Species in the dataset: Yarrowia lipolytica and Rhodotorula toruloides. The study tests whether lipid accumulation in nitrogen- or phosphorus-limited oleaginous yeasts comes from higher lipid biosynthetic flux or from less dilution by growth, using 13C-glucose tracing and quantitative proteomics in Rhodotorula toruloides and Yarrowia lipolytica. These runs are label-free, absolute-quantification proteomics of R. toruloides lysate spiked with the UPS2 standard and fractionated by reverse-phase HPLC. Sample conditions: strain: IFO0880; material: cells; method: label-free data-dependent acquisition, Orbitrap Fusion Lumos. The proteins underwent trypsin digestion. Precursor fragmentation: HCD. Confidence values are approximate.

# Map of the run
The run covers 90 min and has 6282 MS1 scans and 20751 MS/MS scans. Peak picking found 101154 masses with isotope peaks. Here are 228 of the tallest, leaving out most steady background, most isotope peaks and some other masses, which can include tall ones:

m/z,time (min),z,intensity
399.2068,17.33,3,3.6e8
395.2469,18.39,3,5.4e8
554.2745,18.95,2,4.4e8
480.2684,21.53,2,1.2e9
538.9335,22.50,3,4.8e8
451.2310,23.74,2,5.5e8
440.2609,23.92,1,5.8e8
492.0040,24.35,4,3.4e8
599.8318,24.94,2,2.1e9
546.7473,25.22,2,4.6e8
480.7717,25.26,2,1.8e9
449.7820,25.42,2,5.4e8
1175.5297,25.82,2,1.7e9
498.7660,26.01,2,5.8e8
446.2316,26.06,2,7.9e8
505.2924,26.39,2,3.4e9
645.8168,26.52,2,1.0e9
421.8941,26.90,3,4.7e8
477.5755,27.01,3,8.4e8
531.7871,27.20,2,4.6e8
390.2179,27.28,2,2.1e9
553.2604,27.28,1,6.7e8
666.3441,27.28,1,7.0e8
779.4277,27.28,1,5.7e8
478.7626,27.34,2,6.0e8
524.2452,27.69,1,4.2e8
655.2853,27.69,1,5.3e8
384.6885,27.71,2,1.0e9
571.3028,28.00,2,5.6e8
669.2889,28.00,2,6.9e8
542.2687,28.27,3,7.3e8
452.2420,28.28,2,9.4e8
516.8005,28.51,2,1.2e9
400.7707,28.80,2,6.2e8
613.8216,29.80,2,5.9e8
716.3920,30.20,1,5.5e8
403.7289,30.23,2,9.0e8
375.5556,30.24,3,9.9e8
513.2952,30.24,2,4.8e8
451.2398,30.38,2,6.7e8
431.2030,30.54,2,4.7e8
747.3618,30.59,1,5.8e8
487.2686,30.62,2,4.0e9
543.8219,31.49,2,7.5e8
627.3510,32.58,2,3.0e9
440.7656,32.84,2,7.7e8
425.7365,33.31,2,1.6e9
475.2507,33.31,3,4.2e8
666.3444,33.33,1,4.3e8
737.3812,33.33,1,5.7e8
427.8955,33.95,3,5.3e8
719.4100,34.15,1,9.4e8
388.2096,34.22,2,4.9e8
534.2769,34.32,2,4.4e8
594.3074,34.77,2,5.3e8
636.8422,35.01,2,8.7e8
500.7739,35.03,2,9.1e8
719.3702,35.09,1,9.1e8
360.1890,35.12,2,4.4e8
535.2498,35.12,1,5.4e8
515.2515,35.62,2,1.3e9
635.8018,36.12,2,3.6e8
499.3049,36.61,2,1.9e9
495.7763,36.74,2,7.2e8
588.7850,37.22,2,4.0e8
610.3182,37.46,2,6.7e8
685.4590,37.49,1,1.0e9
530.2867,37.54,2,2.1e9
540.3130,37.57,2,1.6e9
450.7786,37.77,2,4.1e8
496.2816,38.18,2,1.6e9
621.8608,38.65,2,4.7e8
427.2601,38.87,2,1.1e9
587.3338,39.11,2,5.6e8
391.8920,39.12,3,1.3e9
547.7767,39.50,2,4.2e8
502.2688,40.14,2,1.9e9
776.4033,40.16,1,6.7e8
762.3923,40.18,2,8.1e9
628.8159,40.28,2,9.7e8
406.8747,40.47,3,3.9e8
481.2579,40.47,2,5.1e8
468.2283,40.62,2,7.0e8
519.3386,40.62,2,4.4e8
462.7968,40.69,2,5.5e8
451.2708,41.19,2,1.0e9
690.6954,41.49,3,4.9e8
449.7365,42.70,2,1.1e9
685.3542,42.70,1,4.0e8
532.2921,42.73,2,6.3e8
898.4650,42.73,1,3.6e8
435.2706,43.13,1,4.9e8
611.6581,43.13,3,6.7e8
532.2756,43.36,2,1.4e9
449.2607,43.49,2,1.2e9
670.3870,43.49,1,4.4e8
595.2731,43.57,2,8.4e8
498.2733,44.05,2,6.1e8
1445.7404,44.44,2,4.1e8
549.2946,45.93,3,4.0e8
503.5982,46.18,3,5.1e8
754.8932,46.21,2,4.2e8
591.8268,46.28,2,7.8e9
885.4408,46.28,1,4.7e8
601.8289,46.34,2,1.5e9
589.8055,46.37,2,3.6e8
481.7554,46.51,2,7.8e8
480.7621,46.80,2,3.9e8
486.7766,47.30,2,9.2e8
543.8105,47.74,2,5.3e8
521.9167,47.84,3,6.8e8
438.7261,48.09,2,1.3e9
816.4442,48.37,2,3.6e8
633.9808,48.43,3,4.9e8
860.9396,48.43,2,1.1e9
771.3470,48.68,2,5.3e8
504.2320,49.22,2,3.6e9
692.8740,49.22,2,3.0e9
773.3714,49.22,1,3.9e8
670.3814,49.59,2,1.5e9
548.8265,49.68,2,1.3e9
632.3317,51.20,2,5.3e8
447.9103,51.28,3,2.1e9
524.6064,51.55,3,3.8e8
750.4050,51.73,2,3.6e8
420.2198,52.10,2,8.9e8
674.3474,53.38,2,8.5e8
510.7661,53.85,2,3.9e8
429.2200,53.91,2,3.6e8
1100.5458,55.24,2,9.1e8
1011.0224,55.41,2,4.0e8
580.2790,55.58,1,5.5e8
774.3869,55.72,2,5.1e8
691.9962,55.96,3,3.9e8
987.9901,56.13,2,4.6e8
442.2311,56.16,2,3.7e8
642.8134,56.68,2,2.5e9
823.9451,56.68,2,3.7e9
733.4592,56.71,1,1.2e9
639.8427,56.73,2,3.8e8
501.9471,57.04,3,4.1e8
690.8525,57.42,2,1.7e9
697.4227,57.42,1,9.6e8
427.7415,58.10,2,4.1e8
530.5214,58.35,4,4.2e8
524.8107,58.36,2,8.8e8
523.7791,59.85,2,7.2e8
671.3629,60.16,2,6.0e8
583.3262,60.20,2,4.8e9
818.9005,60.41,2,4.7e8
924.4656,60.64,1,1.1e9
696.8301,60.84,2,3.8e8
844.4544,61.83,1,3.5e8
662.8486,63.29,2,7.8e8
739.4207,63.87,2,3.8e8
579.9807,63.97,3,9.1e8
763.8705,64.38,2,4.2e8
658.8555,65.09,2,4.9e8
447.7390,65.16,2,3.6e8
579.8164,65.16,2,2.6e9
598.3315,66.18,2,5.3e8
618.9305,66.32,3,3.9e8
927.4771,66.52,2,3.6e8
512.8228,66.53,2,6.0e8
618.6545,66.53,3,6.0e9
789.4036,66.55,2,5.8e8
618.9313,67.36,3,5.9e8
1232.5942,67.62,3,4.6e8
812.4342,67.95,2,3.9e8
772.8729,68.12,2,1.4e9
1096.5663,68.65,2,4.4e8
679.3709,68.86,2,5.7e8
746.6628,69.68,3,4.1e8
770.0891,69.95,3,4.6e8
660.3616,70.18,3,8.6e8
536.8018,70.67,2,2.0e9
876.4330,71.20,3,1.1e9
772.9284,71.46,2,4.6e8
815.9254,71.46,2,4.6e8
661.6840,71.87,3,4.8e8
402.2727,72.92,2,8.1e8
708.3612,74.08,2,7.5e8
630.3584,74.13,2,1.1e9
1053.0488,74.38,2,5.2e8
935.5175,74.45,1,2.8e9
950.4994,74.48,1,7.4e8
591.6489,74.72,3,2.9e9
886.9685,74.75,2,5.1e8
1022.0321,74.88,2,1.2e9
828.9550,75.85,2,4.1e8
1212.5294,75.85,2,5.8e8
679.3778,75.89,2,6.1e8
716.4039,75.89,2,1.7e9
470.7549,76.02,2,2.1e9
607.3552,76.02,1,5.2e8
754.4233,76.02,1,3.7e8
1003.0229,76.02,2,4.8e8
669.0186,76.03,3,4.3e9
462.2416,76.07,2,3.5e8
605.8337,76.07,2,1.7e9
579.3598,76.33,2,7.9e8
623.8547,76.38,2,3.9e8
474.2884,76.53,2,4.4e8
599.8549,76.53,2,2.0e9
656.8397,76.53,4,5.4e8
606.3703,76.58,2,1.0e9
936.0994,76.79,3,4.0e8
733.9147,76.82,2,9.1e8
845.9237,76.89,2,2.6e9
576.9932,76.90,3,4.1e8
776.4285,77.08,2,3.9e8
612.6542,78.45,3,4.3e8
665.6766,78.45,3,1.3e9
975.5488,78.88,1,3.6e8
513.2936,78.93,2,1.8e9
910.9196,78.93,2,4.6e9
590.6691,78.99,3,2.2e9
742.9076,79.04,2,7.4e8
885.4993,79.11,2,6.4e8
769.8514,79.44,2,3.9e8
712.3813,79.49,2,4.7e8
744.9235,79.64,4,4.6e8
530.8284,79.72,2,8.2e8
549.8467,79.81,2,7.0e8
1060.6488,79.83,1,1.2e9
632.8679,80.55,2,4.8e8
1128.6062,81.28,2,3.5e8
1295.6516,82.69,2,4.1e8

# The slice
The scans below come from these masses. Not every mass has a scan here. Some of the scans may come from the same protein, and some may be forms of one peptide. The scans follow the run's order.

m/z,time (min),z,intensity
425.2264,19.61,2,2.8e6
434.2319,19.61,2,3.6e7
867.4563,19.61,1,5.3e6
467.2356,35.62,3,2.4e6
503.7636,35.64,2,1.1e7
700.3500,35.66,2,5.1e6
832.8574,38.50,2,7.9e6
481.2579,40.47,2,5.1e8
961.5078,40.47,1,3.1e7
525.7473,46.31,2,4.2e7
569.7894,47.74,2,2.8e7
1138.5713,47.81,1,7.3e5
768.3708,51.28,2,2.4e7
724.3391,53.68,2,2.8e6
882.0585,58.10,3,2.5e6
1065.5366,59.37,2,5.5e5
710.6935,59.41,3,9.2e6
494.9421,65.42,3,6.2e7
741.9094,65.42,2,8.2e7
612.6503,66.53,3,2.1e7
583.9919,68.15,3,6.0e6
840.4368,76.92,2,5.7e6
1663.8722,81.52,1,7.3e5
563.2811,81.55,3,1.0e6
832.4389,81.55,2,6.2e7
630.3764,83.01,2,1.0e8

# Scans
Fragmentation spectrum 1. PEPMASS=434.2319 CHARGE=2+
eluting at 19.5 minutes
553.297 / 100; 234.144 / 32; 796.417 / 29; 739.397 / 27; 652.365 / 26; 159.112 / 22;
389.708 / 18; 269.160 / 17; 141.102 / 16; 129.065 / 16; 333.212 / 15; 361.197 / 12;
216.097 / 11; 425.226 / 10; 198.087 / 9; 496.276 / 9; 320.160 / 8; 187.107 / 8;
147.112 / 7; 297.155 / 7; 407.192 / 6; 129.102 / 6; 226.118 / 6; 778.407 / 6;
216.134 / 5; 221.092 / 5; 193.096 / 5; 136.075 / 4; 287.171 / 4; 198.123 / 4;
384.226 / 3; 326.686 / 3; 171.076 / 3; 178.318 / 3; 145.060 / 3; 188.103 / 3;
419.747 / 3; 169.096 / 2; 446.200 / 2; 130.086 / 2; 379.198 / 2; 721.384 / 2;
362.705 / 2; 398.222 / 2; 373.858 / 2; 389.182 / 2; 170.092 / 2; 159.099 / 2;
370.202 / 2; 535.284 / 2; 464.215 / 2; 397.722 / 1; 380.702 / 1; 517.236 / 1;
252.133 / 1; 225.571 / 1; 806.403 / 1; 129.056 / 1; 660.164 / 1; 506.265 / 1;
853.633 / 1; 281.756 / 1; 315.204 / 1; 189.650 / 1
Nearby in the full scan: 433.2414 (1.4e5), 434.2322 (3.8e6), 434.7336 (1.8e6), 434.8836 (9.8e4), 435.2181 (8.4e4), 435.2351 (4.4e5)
Leading candidate: AGSVGYVSK
Posterior probability: 0.99
Fragment ions:
- y5, 553.30
- y2, 234.14
- y8, 796.42
- y7, 739.40
- y6, 652.37
- internal-SV-28, 159.11
- y8-18^2, 389.71
- b2, 129.07
- y3, 333.21
- y7-18^2, 361.20
- b3, 216.10
- precursor-18^2, 425.23
- b3-18, 198.09
- y4, 496.28
- internal-VGY, 320.16
- internal-SV, 187.11
- y1, 147.11
- b4-18, 297.16
- internal-SVGY, 407.19
- y1-18, 129.10
- y8-18, 778.41
- y2-18, 216.13
- internal-GY, 221.09
- internal-GY-28, 193.10
- imm Y, 136.08
- y6^2, 326.69
- internal-GS, 145.06
- a3, 188.10
- internal-SV-18, 169.10
- y1-17, 130.09
- y7-18, 721.38
- y7^2, 370.20
- y5-18, 535.28
- b6-18, 517.24
- y3-18, 315.20

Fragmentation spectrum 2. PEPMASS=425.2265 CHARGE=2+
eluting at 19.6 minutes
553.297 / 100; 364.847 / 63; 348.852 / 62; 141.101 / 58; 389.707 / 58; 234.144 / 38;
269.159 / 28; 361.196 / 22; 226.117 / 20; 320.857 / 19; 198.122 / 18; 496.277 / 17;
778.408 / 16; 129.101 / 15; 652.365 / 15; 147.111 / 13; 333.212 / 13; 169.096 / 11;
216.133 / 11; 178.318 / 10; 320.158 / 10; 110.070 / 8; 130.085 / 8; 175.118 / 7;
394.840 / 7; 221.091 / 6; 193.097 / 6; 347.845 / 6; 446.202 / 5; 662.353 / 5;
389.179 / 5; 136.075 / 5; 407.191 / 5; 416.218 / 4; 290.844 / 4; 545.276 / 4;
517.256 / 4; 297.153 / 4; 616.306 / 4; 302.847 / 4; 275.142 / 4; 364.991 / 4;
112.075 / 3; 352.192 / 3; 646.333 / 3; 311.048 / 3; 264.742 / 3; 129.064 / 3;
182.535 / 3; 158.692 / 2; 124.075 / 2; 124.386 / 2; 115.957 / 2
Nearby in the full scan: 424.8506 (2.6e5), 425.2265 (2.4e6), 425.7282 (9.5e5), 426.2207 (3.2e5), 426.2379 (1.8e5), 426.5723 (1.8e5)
Against scan 1, the neutral mass is about 18.01 Da lighter. Shared peaks include scan 1's b2, y1, y2, y3, y4, y5 and y6. Moved by the same mass, divided by the ion's charge: scan 1's y7^2 to 361.20, y8 to 778.41.
Leading candidate: AGS(-h2o)VGYVSK
Posterior probability: 0.90
Fragment ions:
- y5, 553.30
- internal-S(-h2o)V-28, 141.10
- y8^2, 389.71
- y2, 234.14
- a4, 269.16
- y7^2, 361.20
- internal-GS(-h2o)V, 226.12
- y4, 496.28
- y8, 778.41
- y1-18, 129.10
- y6, 652.37
- y1, 147.11
- y3, 333.21
- internal-S(-h2o)V, 169.10
- y2-18, 216.13
- internal-VGY, 320.16
- y1-17, 130.09
- internal-GY, 221.09
- internal-GY-28, 193.10
- internal-S(-h2o)VGY, 389.18
- imm Y, 136.08
- internal-GYVS, 407.19
- precursor-18^2, 416.22
- b4, 297.15
- b7, 616.31
- y7-18^2, 352.19
- b2, 129.06

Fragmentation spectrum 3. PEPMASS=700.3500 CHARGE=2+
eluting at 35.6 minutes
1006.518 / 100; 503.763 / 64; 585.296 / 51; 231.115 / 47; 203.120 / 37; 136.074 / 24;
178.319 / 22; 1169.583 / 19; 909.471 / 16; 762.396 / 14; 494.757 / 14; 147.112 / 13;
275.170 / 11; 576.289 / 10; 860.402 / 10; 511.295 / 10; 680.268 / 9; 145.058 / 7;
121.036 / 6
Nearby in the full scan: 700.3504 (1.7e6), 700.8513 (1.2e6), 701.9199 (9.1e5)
Leading candidate: MVYPFGGHHVQK
Posterior probability: 0.99
Fragment ions:
- y9, 1006.52
- y9^2, 503.76
- y10^2, 585.30
- b2, 231.12
- a2, 203.12
- imm Y, 136.07
- y10, 1169.58
- y8, 909.47
- y7, 762.40
- y1, 147.11
- y2, 275.17
- y4, 511.30

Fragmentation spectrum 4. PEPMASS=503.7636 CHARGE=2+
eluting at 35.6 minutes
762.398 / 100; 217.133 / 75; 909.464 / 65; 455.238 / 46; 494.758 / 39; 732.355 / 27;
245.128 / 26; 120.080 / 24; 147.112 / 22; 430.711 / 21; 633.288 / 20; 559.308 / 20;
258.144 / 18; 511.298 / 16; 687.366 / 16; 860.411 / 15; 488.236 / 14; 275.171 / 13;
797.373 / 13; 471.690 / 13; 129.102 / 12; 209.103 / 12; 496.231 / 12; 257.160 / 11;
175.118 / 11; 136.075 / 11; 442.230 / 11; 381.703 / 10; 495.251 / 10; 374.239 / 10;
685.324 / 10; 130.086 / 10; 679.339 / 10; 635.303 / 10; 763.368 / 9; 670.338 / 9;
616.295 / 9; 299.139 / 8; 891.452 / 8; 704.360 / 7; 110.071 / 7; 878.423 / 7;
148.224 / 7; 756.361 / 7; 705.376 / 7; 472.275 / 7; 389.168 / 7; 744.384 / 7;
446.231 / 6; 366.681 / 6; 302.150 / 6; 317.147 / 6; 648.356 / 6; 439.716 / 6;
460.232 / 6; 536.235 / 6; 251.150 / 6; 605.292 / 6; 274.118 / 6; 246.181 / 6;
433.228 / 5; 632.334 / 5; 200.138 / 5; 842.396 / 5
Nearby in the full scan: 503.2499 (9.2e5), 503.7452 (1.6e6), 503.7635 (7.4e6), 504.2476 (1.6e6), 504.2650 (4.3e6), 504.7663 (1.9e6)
Compared with scan 3, the neutral mass is about 393.17 Da lighter. The two peak together, so the shorter may have broken off the longer in the ion source. Recurring here: that scan's y1, y2, y4, y7 and y8.
Leading candidate: PFGGHHVQK
Posterior probability: 0.99
Fragment ions:
- y7, 762.40
- a2, 217.13
- y8, 909.46
- y8^2, 455.24
- precursor-18^2, 494.76
- b7, 732.36
- b2, 245.13
- imm F, 120.08
- y1, 147.11
- b8^2, 430.71
- b6, 633.29
- y2-17, 258.14
- y4, 511.30
- b8, 860.41
- y2, 275.17
- y1-18, 129.10
- b5, 496.23
- y2-18, 257.16
- y7^2, 381.70
- precursor-17^2, 495.25
- y3, 374.24
- y1-17, 130.09
- a7, 704.36
- imm H, 110.07
- y6, 705.38
- internal-GGHH, 389.17
- b7^2, 366.68
- b3, 302.15
- b6^2, 317.15
- y5, 648.36
- a6, 605.29
- b8-18, 842.40

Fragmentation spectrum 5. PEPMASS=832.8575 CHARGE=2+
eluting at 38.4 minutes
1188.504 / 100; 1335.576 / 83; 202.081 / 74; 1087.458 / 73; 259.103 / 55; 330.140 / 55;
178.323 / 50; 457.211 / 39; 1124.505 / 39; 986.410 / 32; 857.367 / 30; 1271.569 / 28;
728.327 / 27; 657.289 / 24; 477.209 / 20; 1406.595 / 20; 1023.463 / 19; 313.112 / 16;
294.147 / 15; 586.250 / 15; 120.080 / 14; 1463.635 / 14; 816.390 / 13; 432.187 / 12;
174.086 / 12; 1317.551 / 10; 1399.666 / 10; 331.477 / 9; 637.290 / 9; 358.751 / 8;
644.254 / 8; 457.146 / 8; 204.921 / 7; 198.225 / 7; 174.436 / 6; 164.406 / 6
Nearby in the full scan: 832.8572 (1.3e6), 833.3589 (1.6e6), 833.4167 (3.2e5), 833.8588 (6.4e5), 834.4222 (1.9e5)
Leading candidate: NSGAFTTEEAAEYM(ox)K
Posterior probability: 0.99
Fragment ions:
- y10, 1188.50
- y11, 1335.58
- b2, 202.08
- y9, 1087.46
- b3, 259.10
- b4, 330.14
- y3, 457.21
- y10-64, 1124.51
- y8, 986.41
- y7, 857.37
- y11-64, 1271.57
- y6, 728.33
- y5, 657.29
- b5, 477.21
- y12, 1406.60
- y9-64, 1023.46
- b4-17, 313.11
- y2, 294.15
- y4, 586.25
- imm F, 120.08
- y13, 1463.64
- a2, 174.09
- y11-18, 1317.55

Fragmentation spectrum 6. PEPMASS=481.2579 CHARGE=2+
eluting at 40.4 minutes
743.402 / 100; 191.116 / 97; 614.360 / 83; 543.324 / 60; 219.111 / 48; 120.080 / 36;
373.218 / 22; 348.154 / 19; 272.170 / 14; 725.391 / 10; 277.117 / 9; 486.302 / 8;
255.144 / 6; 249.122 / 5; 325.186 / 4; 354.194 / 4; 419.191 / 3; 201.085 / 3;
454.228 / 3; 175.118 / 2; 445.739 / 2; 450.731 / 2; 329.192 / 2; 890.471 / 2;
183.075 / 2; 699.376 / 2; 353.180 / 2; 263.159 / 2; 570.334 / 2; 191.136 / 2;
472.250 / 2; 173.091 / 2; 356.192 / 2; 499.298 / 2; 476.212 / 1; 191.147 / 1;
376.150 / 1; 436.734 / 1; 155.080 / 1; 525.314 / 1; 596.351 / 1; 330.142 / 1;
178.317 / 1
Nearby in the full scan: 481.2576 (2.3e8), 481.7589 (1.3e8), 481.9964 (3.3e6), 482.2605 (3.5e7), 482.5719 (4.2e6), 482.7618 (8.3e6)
Leading candidate: AFEAGLTPR
Posterior probability: 0.99
Fragment ions:
- y7, 743.40
- a2, 191.12
- y6, 614.36
- y5, 543.32
- b2, 219.11
- imm F, 120.08
- y3, 373.22
- b3, 348.15
- y2, 272.17
- y7-18, 725.39
- internal-FE, 277.12
- y4, 486.30
- y2-17, 255.14
- internal-FE-28, 249.12
- b4, 419.19
- internal-EA, 201.09
- y1, 175.12
- y8^2, 445.74
- y8, 890.47
- internal-EA-18, 183.08
- y5-18^2, 263.16
- precursor-18^2, 472.25
- internal-EA-28, 173.09
- y3-17, 356.19
- b5, 476.21
- y8-18^2, 436.73
- y5-18, 525.31
- y6-18, 596.35
- b3-18, 330.14

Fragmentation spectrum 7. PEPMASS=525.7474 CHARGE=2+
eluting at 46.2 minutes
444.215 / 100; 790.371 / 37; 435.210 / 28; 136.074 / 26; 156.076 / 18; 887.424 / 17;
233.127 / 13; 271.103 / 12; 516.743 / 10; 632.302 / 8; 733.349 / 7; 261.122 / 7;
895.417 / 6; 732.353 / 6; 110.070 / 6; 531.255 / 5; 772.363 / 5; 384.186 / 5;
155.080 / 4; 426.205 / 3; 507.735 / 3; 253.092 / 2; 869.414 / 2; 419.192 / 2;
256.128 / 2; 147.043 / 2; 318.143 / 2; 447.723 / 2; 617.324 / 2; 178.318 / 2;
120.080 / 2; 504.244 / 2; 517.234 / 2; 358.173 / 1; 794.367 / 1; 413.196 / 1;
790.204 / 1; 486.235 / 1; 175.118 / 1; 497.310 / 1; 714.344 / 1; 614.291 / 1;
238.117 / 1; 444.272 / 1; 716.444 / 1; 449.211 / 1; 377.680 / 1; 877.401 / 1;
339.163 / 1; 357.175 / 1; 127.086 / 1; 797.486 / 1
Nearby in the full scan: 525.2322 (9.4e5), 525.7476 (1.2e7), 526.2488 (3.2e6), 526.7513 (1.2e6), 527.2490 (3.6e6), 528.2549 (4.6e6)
Leading candidate: YPGTTFIDH
Posterior probability: 0.99
Fragment ions:
- y8^2, 444.22
- y7, 790.37
- y8-18^2, 435.21
- imm Y, 136.07
- y1, 156.08
- y8, 887.42
- a2, 233.13
- y2, 271.10
- precursor-18^2, 516.74
- y5, 632.30
- y6, 733.35
- b2, 261.12
- b8, 895.42
- imm H, 110.07
- y4, 531.26
- y7-18, 772.36
- y3, 384.19
- internal-PG, 155.08
- y2-18, 253.09
- y8-18, 869.41
- b4, 419.19
- internal-PGT, 256.13
- b3, 318.14
- internal-PGTTFI, 617.32
- imm F, 120.08
- internal-PGTTF, 504.24
- precursor-17^2, 517.23
- y6-18^2, 358.17
- y5-18, 614.29
- internal-PGT-18, 238.12
- b8-18, 877.40
- internal-PGTT, 357.18
- internal-PG-28, 127.09

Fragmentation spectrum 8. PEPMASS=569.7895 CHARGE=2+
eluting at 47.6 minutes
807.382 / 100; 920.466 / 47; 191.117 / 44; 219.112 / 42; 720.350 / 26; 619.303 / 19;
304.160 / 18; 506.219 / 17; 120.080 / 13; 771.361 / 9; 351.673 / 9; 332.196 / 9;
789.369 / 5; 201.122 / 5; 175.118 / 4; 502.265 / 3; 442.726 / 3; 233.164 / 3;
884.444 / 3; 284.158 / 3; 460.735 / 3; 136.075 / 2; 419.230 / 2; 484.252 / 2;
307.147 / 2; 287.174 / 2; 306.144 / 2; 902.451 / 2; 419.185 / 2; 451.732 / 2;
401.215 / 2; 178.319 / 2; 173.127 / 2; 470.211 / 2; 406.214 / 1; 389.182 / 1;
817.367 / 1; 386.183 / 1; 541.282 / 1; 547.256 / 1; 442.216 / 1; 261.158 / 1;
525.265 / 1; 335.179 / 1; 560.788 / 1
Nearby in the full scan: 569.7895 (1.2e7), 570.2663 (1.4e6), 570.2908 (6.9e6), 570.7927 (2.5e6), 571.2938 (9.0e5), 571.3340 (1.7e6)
Leading candidate: AFISTISDER
Posterior probability: 0.99
Fragment ions:
- y7, 807.38
- y8, 920.47
- a2, 191.12
- b2, 219.11
- y6, 720.35
- y5, 619.30
- y2, 304.16
- y4, 506.22
- imm F, 120.08
- y6-18^2, 351.67
- b3, 332.20
- y7-18, 789.37
- internal-IS, 201.12
- y1, 175.12
- b5-18, 502.27
- internal-FI-28, 233.16
- y8^2, 460.74
- b4, 419.23
- y8-18, 902.45
- y3, 419.19
- y8-18^2, 451.73
- b4-18, 401.22
- internal-IS-28, 173.13
- internal-FI, 261.16
- y9-18^2, 525.27
- precursor-18^2, 560.79

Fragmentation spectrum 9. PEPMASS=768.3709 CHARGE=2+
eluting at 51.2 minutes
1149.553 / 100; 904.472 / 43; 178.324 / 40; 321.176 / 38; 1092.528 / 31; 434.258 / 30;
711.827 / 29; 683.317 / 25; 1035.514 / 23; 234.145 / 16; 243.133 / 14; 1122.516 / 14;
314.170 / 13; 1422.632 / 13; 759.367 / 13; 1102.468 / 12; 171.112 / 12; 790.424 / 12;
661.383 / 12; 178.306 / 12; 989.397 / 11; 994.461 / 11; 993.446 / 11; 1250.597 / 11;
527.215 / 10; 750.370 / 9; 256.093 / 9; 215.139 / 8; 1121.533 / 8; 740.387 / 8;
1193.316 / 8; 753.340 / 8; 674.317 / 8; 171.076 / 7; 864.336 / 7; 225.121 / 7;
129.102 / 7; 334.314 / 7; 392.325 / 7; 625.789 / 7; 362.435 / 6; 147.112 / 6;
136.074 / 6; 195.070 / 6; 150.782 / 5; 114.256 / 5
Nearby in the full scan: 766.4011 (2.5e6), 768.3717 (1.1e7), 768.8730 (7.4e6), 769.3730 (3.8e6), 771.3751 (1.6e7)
Leading candidate: IGN(deam)TGGMNENILSSK
Posterior probability: 0.99
Fragment ions:
- y11, 1149.55
- y8, 904.47
- y3, 321.18
- y10, 1092.53
- y4, 434.26
- y14^2, 711.83
- y13^2, 683.32
- y9, 1035.51
- y2, 234.15
- y14, 1422.63
- precursor-18^2, 759.37
- b11, 1102.47
- b2, 171.11
- y7, 790.42
- y6, 661.38
- b10, 989.40
- y12, 1250.60
- y13-18^2, 674.32
- y1-18, 129.10
- y1, 147.11

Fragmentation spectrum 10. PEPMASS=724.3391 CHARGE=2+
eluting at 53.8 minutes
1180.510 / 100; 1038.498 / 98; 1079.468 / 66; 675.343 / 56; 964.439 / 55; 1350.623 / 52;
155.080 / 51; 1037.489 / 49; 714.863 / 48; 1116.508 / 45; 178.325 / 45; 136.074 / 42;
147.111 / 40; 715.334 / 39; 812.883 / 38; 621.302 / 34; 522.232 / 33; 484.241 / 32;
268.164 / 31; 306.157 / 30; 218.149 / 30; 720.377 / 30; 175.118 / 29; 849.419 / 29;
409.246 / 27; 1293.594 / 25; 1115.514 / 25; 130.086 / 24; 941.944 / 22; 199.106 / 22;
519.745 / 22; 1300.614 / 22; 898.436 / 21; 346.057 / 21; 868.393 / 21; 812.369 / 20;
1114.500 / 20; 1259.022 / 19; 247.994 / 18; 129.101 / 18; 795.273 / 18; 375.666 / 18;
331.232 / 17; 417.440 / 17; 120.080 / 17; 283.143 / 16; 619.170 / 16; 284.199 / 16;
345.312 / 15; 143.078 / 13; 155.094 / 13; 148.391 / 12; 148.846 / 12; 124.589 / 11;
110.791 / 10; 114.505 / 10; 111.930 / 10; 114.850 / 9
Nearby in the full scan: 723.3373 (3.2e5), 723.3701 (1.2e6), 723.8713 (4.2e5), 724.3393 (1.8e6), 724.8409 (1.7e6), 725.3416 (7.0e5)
Leading candidate: PGLTDDEVVSEMR
Posterior probability: 0.99
Fragment ions:
- y10, 1180.51
- y9, 1079.47
- y8, 964.44
- y12, 1350.62
- b2, 155.08
- precursor-18^2, 715.33
- y5, 621.30
- y4, 522.23
- b5, 484.24
- b3, 268.16
- y2, 306.16
- y6, 720.38
- y1, 175.12
- y7, 849.42
- y11, 1293.59

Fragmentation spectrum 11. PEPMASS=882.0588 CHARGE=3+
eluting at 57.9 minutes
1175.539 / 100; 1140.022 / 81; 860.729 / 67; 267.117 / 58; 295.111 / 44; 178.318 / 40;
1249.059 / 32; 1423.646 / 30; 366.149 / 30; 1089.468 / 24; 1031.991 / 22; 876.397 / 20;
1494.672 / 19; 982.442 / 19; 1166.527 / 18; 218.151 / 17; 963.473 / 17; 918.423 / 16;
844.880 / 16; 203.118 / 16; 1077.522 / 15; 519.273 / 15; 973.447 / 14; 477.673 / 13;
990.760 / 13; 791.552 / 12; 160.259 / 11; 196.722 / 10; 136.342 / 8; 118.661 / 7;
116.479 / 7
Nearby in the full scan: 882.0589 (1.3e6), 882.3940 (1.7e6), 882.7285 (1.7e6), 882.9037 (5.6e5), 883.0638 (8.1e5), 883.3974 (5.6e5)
Leading candidate: M(ox)FATDVQFGHAGSMANSDLETAEAK
Posterior probability: 0.99
Fragment ions:
- y23^2, 1175.54
- y22^2, 1140.02
- precursor-64^3, 860.73
- a2, 267.12
- b2, 295.11
- y24^2, 1249.06
- y14, 1423.65
- b3, 366.15
- y20^2, 1031.99
- precursor-17^3, 876.40
- y15, 1494.67
- y19^2, 982.44
- y23-18^2, 1166.53
- y2, 218.15
- y9, 963.47
- y18^2, 918.42
- y17^2, 844.88
- y10, 1077.52
- y5, 519.27
- y19-18^2, 973.45

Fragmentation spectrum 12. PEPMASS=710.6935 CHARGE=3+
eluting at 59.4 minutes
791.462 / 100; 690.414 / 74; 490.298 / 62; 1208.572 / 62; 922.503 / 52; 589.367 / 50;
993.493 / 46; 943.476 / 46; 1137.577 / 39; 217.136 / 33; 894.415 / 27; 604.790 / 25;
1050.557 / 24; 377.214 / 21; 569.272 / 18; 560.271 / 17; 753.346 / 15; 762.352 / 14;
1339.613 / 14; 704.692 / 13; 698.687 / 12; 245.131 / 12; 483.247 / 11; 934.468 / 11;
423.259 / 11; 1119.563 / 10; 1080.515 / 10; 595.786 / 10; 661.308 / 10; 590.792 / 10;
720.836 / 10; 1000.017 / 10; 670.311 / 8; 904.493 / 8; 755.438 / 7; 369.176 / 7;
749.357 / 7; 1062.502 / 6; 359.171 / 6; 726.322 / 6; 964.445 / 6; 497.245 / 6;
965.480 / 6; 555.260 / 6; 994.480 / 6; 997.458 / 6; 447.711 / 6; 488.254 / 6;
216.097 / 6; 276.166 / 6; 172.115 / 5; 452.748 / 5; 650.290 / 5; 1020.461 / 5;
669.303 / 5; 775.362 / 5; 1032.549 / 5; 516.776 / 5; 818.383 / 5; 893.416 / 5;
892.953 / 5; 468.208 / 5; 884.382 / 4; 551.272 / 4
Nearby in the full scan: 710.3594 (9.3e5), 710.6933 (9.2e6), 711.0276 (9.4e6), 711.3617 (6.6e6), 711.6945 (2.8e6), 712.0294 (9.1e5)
Leading candidate: MLTADHGPAVSGAMTTVITTR
Posterior probability: 0.99
Fragment ions:
- y7, 791.46
- y6, 690.41
- y4, 490.30
- b13, 1208.57
- y8, 922.50
- y5, 589.37
- y19^2, 943.48
- a2, 217.14
- b9, 894.42
- b13^2, 604.79
- y10, 1050.56
- y3, 377.21
- b12^2, 569.27
- b12-18^2, 560.27
- b16-18^2, 762.35
- b14, 1339.61
- precursor-18^3, 704.69
- b2, 245.13
- y19-18^2, 934.47
- b11, 1080.52
- b13-18^2, 595.79
- b14-18^2, 661.31
- b15^2, 720.84
- y20^2, 1000.02
- b14^2, 670.31
- y8-18, 904.49
- b11-18, 1062.50
- b7, 726.32
- b10^2, 497.25
- b9^2, 447.71
- internal-SGA, 216.10
- y2, 276.17
- y8-18^2, 452.75
- b6, 669.30
- y10-18, 1032.55
- y10-18^2, 516.78
- y18^2, 892.95

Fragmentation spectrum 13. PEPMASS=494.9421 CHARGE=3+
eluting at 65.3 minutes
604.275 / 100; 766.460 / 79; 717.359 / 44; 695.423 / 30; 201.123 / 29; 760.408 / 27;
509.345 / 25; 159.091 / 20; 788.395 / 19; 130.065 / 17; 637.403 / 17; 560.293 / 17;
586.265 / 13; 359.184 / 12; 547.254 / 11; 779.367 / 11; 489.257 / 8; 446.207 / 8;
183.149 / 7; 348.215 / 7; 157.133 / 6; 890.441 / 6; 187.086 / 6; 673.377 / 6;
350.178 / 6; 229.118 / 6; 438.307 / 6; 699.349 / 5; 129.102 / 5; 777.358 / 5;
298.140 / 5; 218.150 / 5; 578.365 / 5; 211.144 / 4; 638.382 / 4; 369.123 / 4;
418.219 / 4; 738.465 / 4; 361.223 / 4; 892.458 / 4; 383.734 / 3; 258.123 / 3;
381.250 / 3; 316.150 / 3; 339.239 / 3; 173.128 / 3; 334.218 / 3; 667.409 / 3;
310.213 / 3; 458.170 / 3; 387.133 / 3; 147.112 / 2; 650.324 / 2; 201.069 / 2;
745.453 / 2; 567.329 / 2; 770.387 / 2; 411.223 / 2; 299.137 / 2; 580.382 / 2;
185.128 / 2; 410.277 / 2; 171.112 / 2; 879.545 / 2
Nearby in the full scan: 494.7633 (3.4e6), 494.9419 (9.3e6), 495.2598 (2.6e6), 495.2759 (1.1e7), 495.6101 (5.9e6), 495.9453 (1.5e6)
Leading candidate: KPIVAWAIGTC(nem)AK
Posterior probability: 0.99
Fragment ions:
- y5, 604.28
- b7, 766.46
- y6, 717.36
- b6, 695.42
- y2-17, 201.12
- b5, 509.35
- imm W, 159.09
- y7, 788.40
- y5-18, 586.27
- y6^2, 359.18
- y4, 547.25
- y3, 446.21
- b6^2, 348.22
- internal-AI-28, 157.13
- y6-18^2, 350.18
- b4, 438.31
- y6-18, 699.35
- y1-18, 129.10
- y2, 218.15
- b4-17^2, 211.14
- internal-GTC(nem)-18, 369.12
- a7, 738.47
- b7^2, 383.73
- internal-AW, 258.12
- internal-PIVA, 381.25
- b3, 339.24
- internal-PIV, 310.21
- internal-GTC(nem)A, 458.17
- internal-GTC(nem), 387.13
- y1, 147.11
- internal-PIVAW, 567.33
- y7-18, 770.39
- internal-AI, 185.13
- internal-VA, 171.11
- b8, 879.55

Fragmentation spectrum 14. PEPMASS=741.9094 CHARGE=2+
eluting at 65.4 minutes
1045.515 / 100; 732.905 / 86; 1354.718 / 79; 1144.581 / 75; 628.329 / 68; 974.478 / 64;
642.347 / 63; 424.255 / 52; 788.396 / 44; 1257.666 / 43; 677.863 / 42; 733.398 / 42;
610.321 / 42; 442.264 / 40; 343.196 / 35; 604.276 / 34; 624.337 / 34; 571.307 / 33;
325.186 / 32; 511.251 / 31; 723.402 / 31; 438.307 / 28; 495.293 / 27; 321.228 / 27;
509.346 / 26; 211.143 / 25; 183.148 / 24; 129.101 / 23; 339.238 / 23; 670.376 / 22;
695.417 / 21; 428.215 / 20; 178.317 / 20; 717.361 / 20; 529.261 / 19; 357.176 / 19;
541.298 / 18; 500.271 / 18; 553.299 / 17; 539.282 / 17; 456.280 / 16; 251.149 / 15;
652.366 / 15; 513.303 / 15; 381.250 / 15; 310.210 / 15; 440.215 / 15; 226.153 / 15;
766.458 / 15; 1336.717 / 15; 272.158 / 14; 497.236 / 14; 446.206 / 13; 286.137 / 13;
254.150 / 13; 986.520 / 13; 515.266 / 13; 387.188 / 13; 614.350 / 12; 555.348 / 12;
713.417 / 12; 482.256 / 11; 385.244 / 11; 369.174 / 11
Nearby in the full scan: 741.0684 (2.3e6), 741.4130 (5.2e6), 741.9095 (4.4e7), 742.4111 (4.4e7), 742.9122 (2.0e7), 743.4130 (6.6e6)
Same neutral mass as scan 13, in a different charge state and at about the same time. Recurring here: that scan's b4, b5, b6, b7, y3, y5, y6 and y7.
Leading candidate: KPIVAWAIGTC(nem)AK
Posterior probability: 0.99
Fragment ions:
- y9, 1045.52
- precursor-18^2, 732.91
- y12, 1354.72
- y10, 1144.58
- y8, 974.48
- y7, 788.40
- y11, 1257.67
- y12^2, 677.86
- precursor-17^2, 733.40
- internal-AIGT, 343.20
- y5, 604.28
- b11-18^2, 624.34
- b4, 438.31
- b3-18, 321.23
- b5, 509.35
- internal-PI, 211.14
- internal-PI-28, 183.15
- y1-18, 129.10
- b3, 339.24
- b6, 695.42
- y6, 717.36
- internal-PIVA, 381.25
- internal-PIV, 310.21
- b2, 226.15
- b7, 766.46
- b12, 1336.72
- internal-IGT, 272.16
- y3, 446.21
- internal-IGT-18, 254.15

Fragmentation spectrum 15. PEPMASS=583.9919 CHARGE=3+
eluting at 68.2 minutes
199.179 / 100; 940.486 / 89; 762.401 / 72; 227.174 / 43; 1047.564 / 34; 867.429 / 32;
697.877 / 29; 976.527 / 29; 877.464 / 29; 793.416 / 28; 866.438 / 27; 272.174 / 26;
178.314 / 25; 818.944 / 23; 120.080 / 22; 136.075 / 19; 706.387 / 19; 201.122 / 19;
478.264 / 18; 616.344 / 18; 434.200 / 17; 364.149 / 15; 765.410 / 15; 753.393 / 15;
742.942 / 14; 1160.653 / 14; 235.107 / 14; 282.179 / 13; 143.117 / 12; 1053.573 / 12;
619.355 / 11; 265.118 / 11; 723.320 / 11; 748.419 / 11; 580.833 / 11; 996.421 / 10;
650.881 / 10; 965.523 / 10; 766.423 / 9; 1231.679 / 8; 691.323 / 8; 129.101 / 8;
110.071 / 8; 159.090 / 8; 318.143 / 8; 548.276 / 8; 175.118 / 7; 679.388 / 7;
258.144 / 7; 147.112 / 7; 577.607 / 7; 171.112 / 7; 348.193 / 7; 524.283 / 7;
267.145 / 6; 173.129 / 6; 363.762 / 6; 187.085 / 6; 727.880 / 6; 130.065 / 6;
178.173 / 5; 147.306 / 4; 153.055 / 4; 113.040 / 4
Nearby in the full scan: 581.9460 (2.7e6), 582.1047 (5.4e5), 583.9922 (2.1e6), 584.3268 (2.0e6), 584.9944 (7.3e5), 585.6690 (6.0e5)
Leading candidate: LLEYALAVEDVTSAKK
Posterior probability: 0.99
Fragment ions:
- a2, 199.18
- y14^2, 762.40
- b2, 227.17
- y10, 1047.56
- y13^2, 697.88
- y9, 976.53
- y8, 877.46
- b15-18^2, 793.42
- y15^2, 818.94
- imm Y, 136.08
- internal-VT, 201.12
- y12^2, 616.34
- internal-EYA, 364.15
- y14-18^2, 753.39
- y11, 1160.65
- internal-YA, 235.11
- internal-AV-28, 143.12
- y7, 748.42
- y11^2, 580.83
- y12, 1231.68
- y1-18, 129.10
- y1, 147.11
- internal-AV, 171.11
- internal-YAL, 348.19
- y10^2, 524.28
- internal-VT-28, 173.13

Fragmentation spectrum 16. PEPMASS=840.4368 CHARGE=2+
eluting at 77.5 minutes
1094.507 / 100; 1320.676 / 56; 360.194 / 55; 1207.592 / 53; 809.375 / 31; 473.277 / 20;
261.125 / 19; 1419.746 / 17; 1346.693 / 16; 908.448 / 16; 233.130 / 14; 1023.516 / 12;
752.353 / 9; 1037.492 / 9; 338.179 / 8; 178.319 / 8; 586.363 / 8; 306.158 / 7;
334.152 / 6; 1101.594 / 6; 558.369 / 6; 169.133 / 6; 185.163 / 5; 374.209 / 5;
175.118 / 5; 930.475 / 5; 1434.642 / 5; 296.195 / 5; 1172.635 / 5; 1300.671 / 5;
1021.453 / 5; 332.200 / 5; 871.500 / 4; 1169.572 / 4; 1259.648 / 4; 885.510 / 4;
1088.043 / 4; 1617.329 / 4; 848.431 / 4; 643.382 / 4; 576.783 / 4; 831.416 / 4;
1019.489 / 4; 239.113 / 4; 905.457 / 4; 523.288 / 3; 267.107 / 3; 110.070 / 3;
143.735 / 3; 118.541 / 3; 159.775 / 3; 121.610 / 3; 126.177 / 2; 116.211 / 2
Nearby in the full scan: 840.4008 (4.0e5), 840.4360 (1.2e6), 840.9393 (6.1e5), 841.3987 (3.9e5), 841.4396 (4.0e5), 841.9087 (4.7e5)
Leading candidate: M(ox)LVLLGEVGGVEEYR
Posterior probability: 0.99
Fragment ions:
- y10, 1094.51
- y12, 1320.68
- b3, 360.19
- y11, 1207.59
- y7, 809.38
- b4, 473.28
- b2, 261.13
- y13, 1419.75
- y8, 908.45
- a2, 233.13
- y6, 752.35
- y9, 1037.49
- y2, 338.18
- b5, 586.36
- a5, 558.37
- y1, 175.12
- b3-64, 296.20
- a3, 332.20
- b8, 871.50
- b6, 643.38

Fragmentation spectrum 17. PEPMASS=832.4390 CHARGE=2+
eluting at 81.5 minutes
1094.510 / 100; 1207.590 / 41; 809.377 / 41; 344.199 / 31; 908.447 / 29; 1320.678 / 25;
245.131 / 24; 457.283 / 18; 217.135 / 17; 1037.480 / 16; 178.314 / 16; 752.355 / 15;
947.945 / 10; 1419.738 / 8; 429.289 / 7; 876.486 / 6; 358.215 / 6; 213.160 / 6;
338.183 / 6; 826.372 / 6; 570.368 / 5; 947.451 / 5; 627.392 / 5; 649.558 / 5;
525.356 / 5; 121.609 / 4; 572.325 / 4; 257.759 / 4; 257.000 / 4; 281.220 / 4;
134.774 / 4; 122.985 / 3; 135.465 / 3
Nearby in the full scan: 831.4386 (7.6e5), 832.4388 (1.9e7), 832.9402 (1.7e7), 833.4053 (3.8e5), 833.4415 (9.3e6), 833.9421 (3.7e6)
Against scan 16, the neutral mass is about 16.00 Da lighter. Recurring here: that scan's y6, y7, y8, y9, y10, y11, y12 and y13. Moved by the same mass: that scan's b2 to 245.13, b3 to 344.20, b4 to 457.28, b5 to 570.37, b6 to 627.39.
Leading candidate: MLVLLGEVGGVEEYR
Posterior probability: 0.99
Fragment ions:
- y10, 1094.51
- y11, 1207.59
- y7, 809.38
- b3, 344.20
- y8, 908.45
- y12, 1320.68
- b2, 245.13
- b4, 457.28
- a2, 217.14
- y9, 1037.48
- y6, 752.36
- y13, 1419.74
- a4, 429.29
- internal-LV, 213.16
- y2, 338.18
- b5, 570.37
- b6, 627.39

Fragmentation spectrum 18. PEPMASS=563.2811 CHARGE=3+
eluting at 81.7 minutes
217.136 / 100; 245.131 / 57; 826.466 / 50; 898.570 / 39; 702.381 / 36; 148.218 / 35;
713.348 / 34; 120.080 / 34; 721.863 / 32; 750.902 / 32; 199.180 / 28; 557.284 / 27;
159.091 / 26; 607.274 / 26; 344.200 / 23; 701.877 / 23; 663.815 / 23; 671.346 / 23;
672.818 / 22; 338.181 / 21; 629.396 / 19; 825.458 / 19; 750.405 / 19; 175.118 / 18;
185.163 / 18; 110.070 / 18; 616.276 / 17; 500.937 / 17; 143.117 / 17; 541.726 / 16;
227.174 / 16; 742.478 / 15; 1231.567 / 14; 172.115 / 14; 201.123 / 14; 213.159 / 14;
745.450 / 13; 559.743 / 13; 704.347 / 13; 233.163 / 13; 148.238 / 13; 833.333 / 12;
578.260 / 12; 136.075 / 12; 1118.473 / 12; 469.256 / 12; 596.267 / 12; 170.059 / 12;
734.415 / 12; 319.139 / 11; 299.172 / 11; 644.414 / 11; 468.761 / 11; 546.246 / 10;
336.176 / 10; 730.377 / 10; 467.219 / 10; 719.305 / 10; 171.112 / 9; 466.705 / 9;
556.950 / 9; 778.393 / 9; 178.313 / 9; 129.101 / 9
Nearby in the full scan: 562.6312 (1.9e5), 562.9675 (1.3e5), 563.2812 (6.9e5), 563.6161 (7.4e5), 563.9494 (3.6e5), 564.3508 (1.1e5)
Compared with scan 17, this peptide measures about 23.96 Da heavier. The peaks in common include scan 17's b2, b3 and y2. Shifted by that mass: that scan's y7 to 833.33, y10 to 1118.47.
Leading candidate: MLVLLGEVGGVEEYR + an aluminium ion in place of three protons (+23.958 Da) (site open)
Posterior probability: 0.90
Fragment ions:
- a2, 217.14
- b2, 245.13
- y13-18^2, 713.35
- precursor-18^3, 557.28
- y11-18^2, 607.27
- b3, 344.20
- y12-18^2, 663.82
- y12^2, 672.82
- y2, 338.18
- y1, 175.12
- y11^2, 616.28
- y10^2, 559.74
- y7, 833.33
- imm Y, 136.08
- y10, 1118.47
- y3, 467.22
- y8^2, 466.71

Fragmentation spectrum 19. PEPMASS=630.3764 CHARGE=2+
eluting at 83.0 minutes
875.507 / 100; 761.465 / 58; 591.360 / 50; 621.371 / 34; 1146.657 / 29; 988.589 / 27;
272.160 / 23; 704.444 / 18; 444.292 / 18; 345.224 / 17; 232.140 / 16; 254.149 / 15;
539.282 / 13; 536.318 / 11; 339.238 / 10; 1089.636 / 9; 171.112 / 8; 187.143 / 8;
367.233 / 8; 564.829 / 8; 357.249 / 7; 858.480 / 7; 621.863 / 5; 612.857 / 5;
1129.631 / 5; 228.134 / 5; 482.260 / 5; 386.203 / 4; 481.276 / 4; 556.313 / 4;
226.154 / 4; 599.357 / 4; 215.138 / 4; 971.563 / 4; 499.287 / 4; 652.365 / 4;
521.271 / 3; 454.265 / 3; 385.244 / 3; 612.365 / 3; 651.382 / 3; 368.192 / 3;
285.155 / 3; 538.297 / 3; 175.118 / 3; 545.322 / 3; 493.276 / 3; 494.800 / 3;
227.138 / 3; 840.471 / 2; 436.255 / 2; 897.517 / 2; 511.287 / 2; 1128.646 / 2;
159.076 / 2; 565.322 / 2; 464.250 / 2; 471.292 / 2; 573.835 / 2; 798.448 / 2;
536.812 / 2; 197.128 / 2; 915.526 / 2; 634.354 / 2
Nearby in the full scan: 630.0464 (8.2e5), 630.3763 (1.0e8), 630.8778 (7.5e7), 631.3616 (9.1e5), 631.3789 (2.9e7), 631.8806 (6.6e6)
Leading candidate: IGTLNGLFVLGR
Posterior probability: 0.99
Fragment ions:
- y8, 875.51
- y7, 761.47
- y5, 591.36
- precursor-18^2, 621.37
- y11, 1146.66
- y9, 988.59
- b3, 272.16
- y6, 704.44
- y4, 444.29
- y3, 345.22
- y2, 232.14
- b3-18, 254.15
- b6-17, 539.28
- y10-18^2, 536.32
- y10, 1089.64
- b2, 171.11
- internal-TL-28, 187.14
- b4-18, 367.23
- y11-18^2, 564.83
- a4, 357.25
- y8-17, 858.48
- precursor-17^2, 621.86
- y11-17, 1129.63
- internal-LN, 228.13
- b5-17, 482.26
- internal-GTLN, 386.20
- b5-18, 481.28
- b6, 556.31
- internal-TL, 215.14
- y9-17, 971.56
- b5, 499.29
- b7-17, 652.37
- b4, 385.24
- b7-18, 651.38
- internal-LNG, 285.16
- b6-18, 538.30
- y1, 175.12
- y10^2, 545.32
- y9^2, 494.80
- b9-18, 897.52
- y11-18, 1128.65
- internal-GT, 159.08
- y11-17^2, 565.32
- a5, 471.29
- y11^2, 573.84
- b8-18, 798.45
- y10-17^2, 536.81
- internal-TL-18, 197.13
- b9, 915.53

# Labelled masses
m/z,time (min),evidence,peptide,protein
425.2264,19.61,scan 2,AGS(-h2o)VGYVSK,ATP-citrate synthase (A0A0K3CJ29)
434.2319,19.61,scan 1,AGSVGYVSK,ATP-citrate synthase (A0A0K3CJ29)
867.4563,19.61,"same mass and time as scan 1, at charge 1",AGSVGYVSK,ATP-citrate synthase (A0A0K3CJ29)
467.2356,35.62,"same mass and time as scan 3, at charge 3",MVYPFGGHHVQK,ATP-citrate synthase (A0A0K3CJ29)
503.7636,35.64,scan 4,PFGGHHVQK,ATP-citrate synthase (A0A0K3CJ29)
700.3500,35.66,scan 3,MVYPFGGHHVQK,ATP-citrate synthase (A0A0K3CJ29)
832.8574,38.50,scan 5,NSGAFTTEEAAEYM(ox)K,ATP-citrate synthase (A0A0K3CJ29)
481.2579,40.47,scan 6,AFEAGLTPR,ATP-citrate synthase (A0A0K3CJ29)
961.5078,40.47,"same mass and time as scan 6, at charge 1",AFEAGLTPR,ATP-citrate synthase (A0A0K3CJ29)
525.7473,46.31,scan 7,YPGTTFIDH,ATP-citrate synthase (A0A0K3CJ29)
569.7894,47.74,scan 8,AFISTISDER,ATP-citrate synthase (A0A0K3CJ29)
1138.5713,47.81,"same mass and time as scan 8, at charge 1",AFISTISDER,ATP-citrate synthase (A0A0K3CJ29)
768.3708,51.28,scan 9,IGN(deam)TGGMNENILSSK,ATP-citrate synthase (A0A0K3CJ29)
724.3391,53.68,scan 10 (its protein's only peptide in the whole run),PGLTDDEVVSEMR,"ATPase, V1/A1 complex, subunit E (A0A0K3CKU5) (rests on one peptide)"
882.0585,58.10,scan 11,M(ox)FATDVQFGHAGSMANSDLETAEAK,ATP-citrate synthase (A0A0K3CJ29)
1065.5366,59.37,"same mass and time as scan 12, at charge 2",MLTADHGPAVSGAMTTVITTR,ATP-citrate synthase (A0A0K3CJ29)
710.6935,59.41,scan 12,MLTADHGPAVSGAMTTVITTR,ATP-citrate synthase (A0A0K3CJ29)
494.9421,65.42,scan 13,KPIVAWAIGTC(nem)AK,ATP-citrate synthase (A0A0K3CJ29)
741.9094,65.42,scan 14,KPIVAWAIGTC(nem)AK,ATP-citrate synthase (A0A0K3CJ29)
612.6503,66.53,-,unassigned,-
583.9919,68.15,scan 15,LLEYALAVEDVTSAKK,ATP-citrate synthase (A0A0K3CJ29)
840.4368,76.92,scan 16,M(ox)LVLLGEVGGVEEYR,ATP-citrate synthase (A0A0K3CJ29)
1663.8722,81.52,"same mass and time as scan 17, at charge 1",MLVLLGEVGGVEEYR,ATP-citrate synthase (A0A0K3CJ29)
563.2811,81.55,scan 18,MLVLLGEVGGVEEYR with an aluminium ion in place of three protons (+23.958 Da) (unlocalised),ATP-citrate synthase (A0A0K3CJ29)
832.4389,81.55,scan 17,MLVLLGEVGGVEEYR,ATP-citrate synthase (A0A0K3CJ29)
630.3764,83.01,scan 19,IGTLNGLFVLGR,ATP-citrate synthase (A0A0K3CJ29)

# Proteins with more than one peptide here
- Scans 1, 2, 3, 4, 5, 6, 7, 8, 9, 11, 12, 13, 14, 15, 16, 17, 18 and 19: 14 peptides of ATP-citrate synthase (FGENESH: predicted gene_11.31, A0A0K3CJ29). These scans cover residues 579-590, 686-700, 704-712, 742-750, 762-776, 788-825, 889-898, 945-965, 999-1007, 1053-1068 and 1089-1115 of its 1157 residues.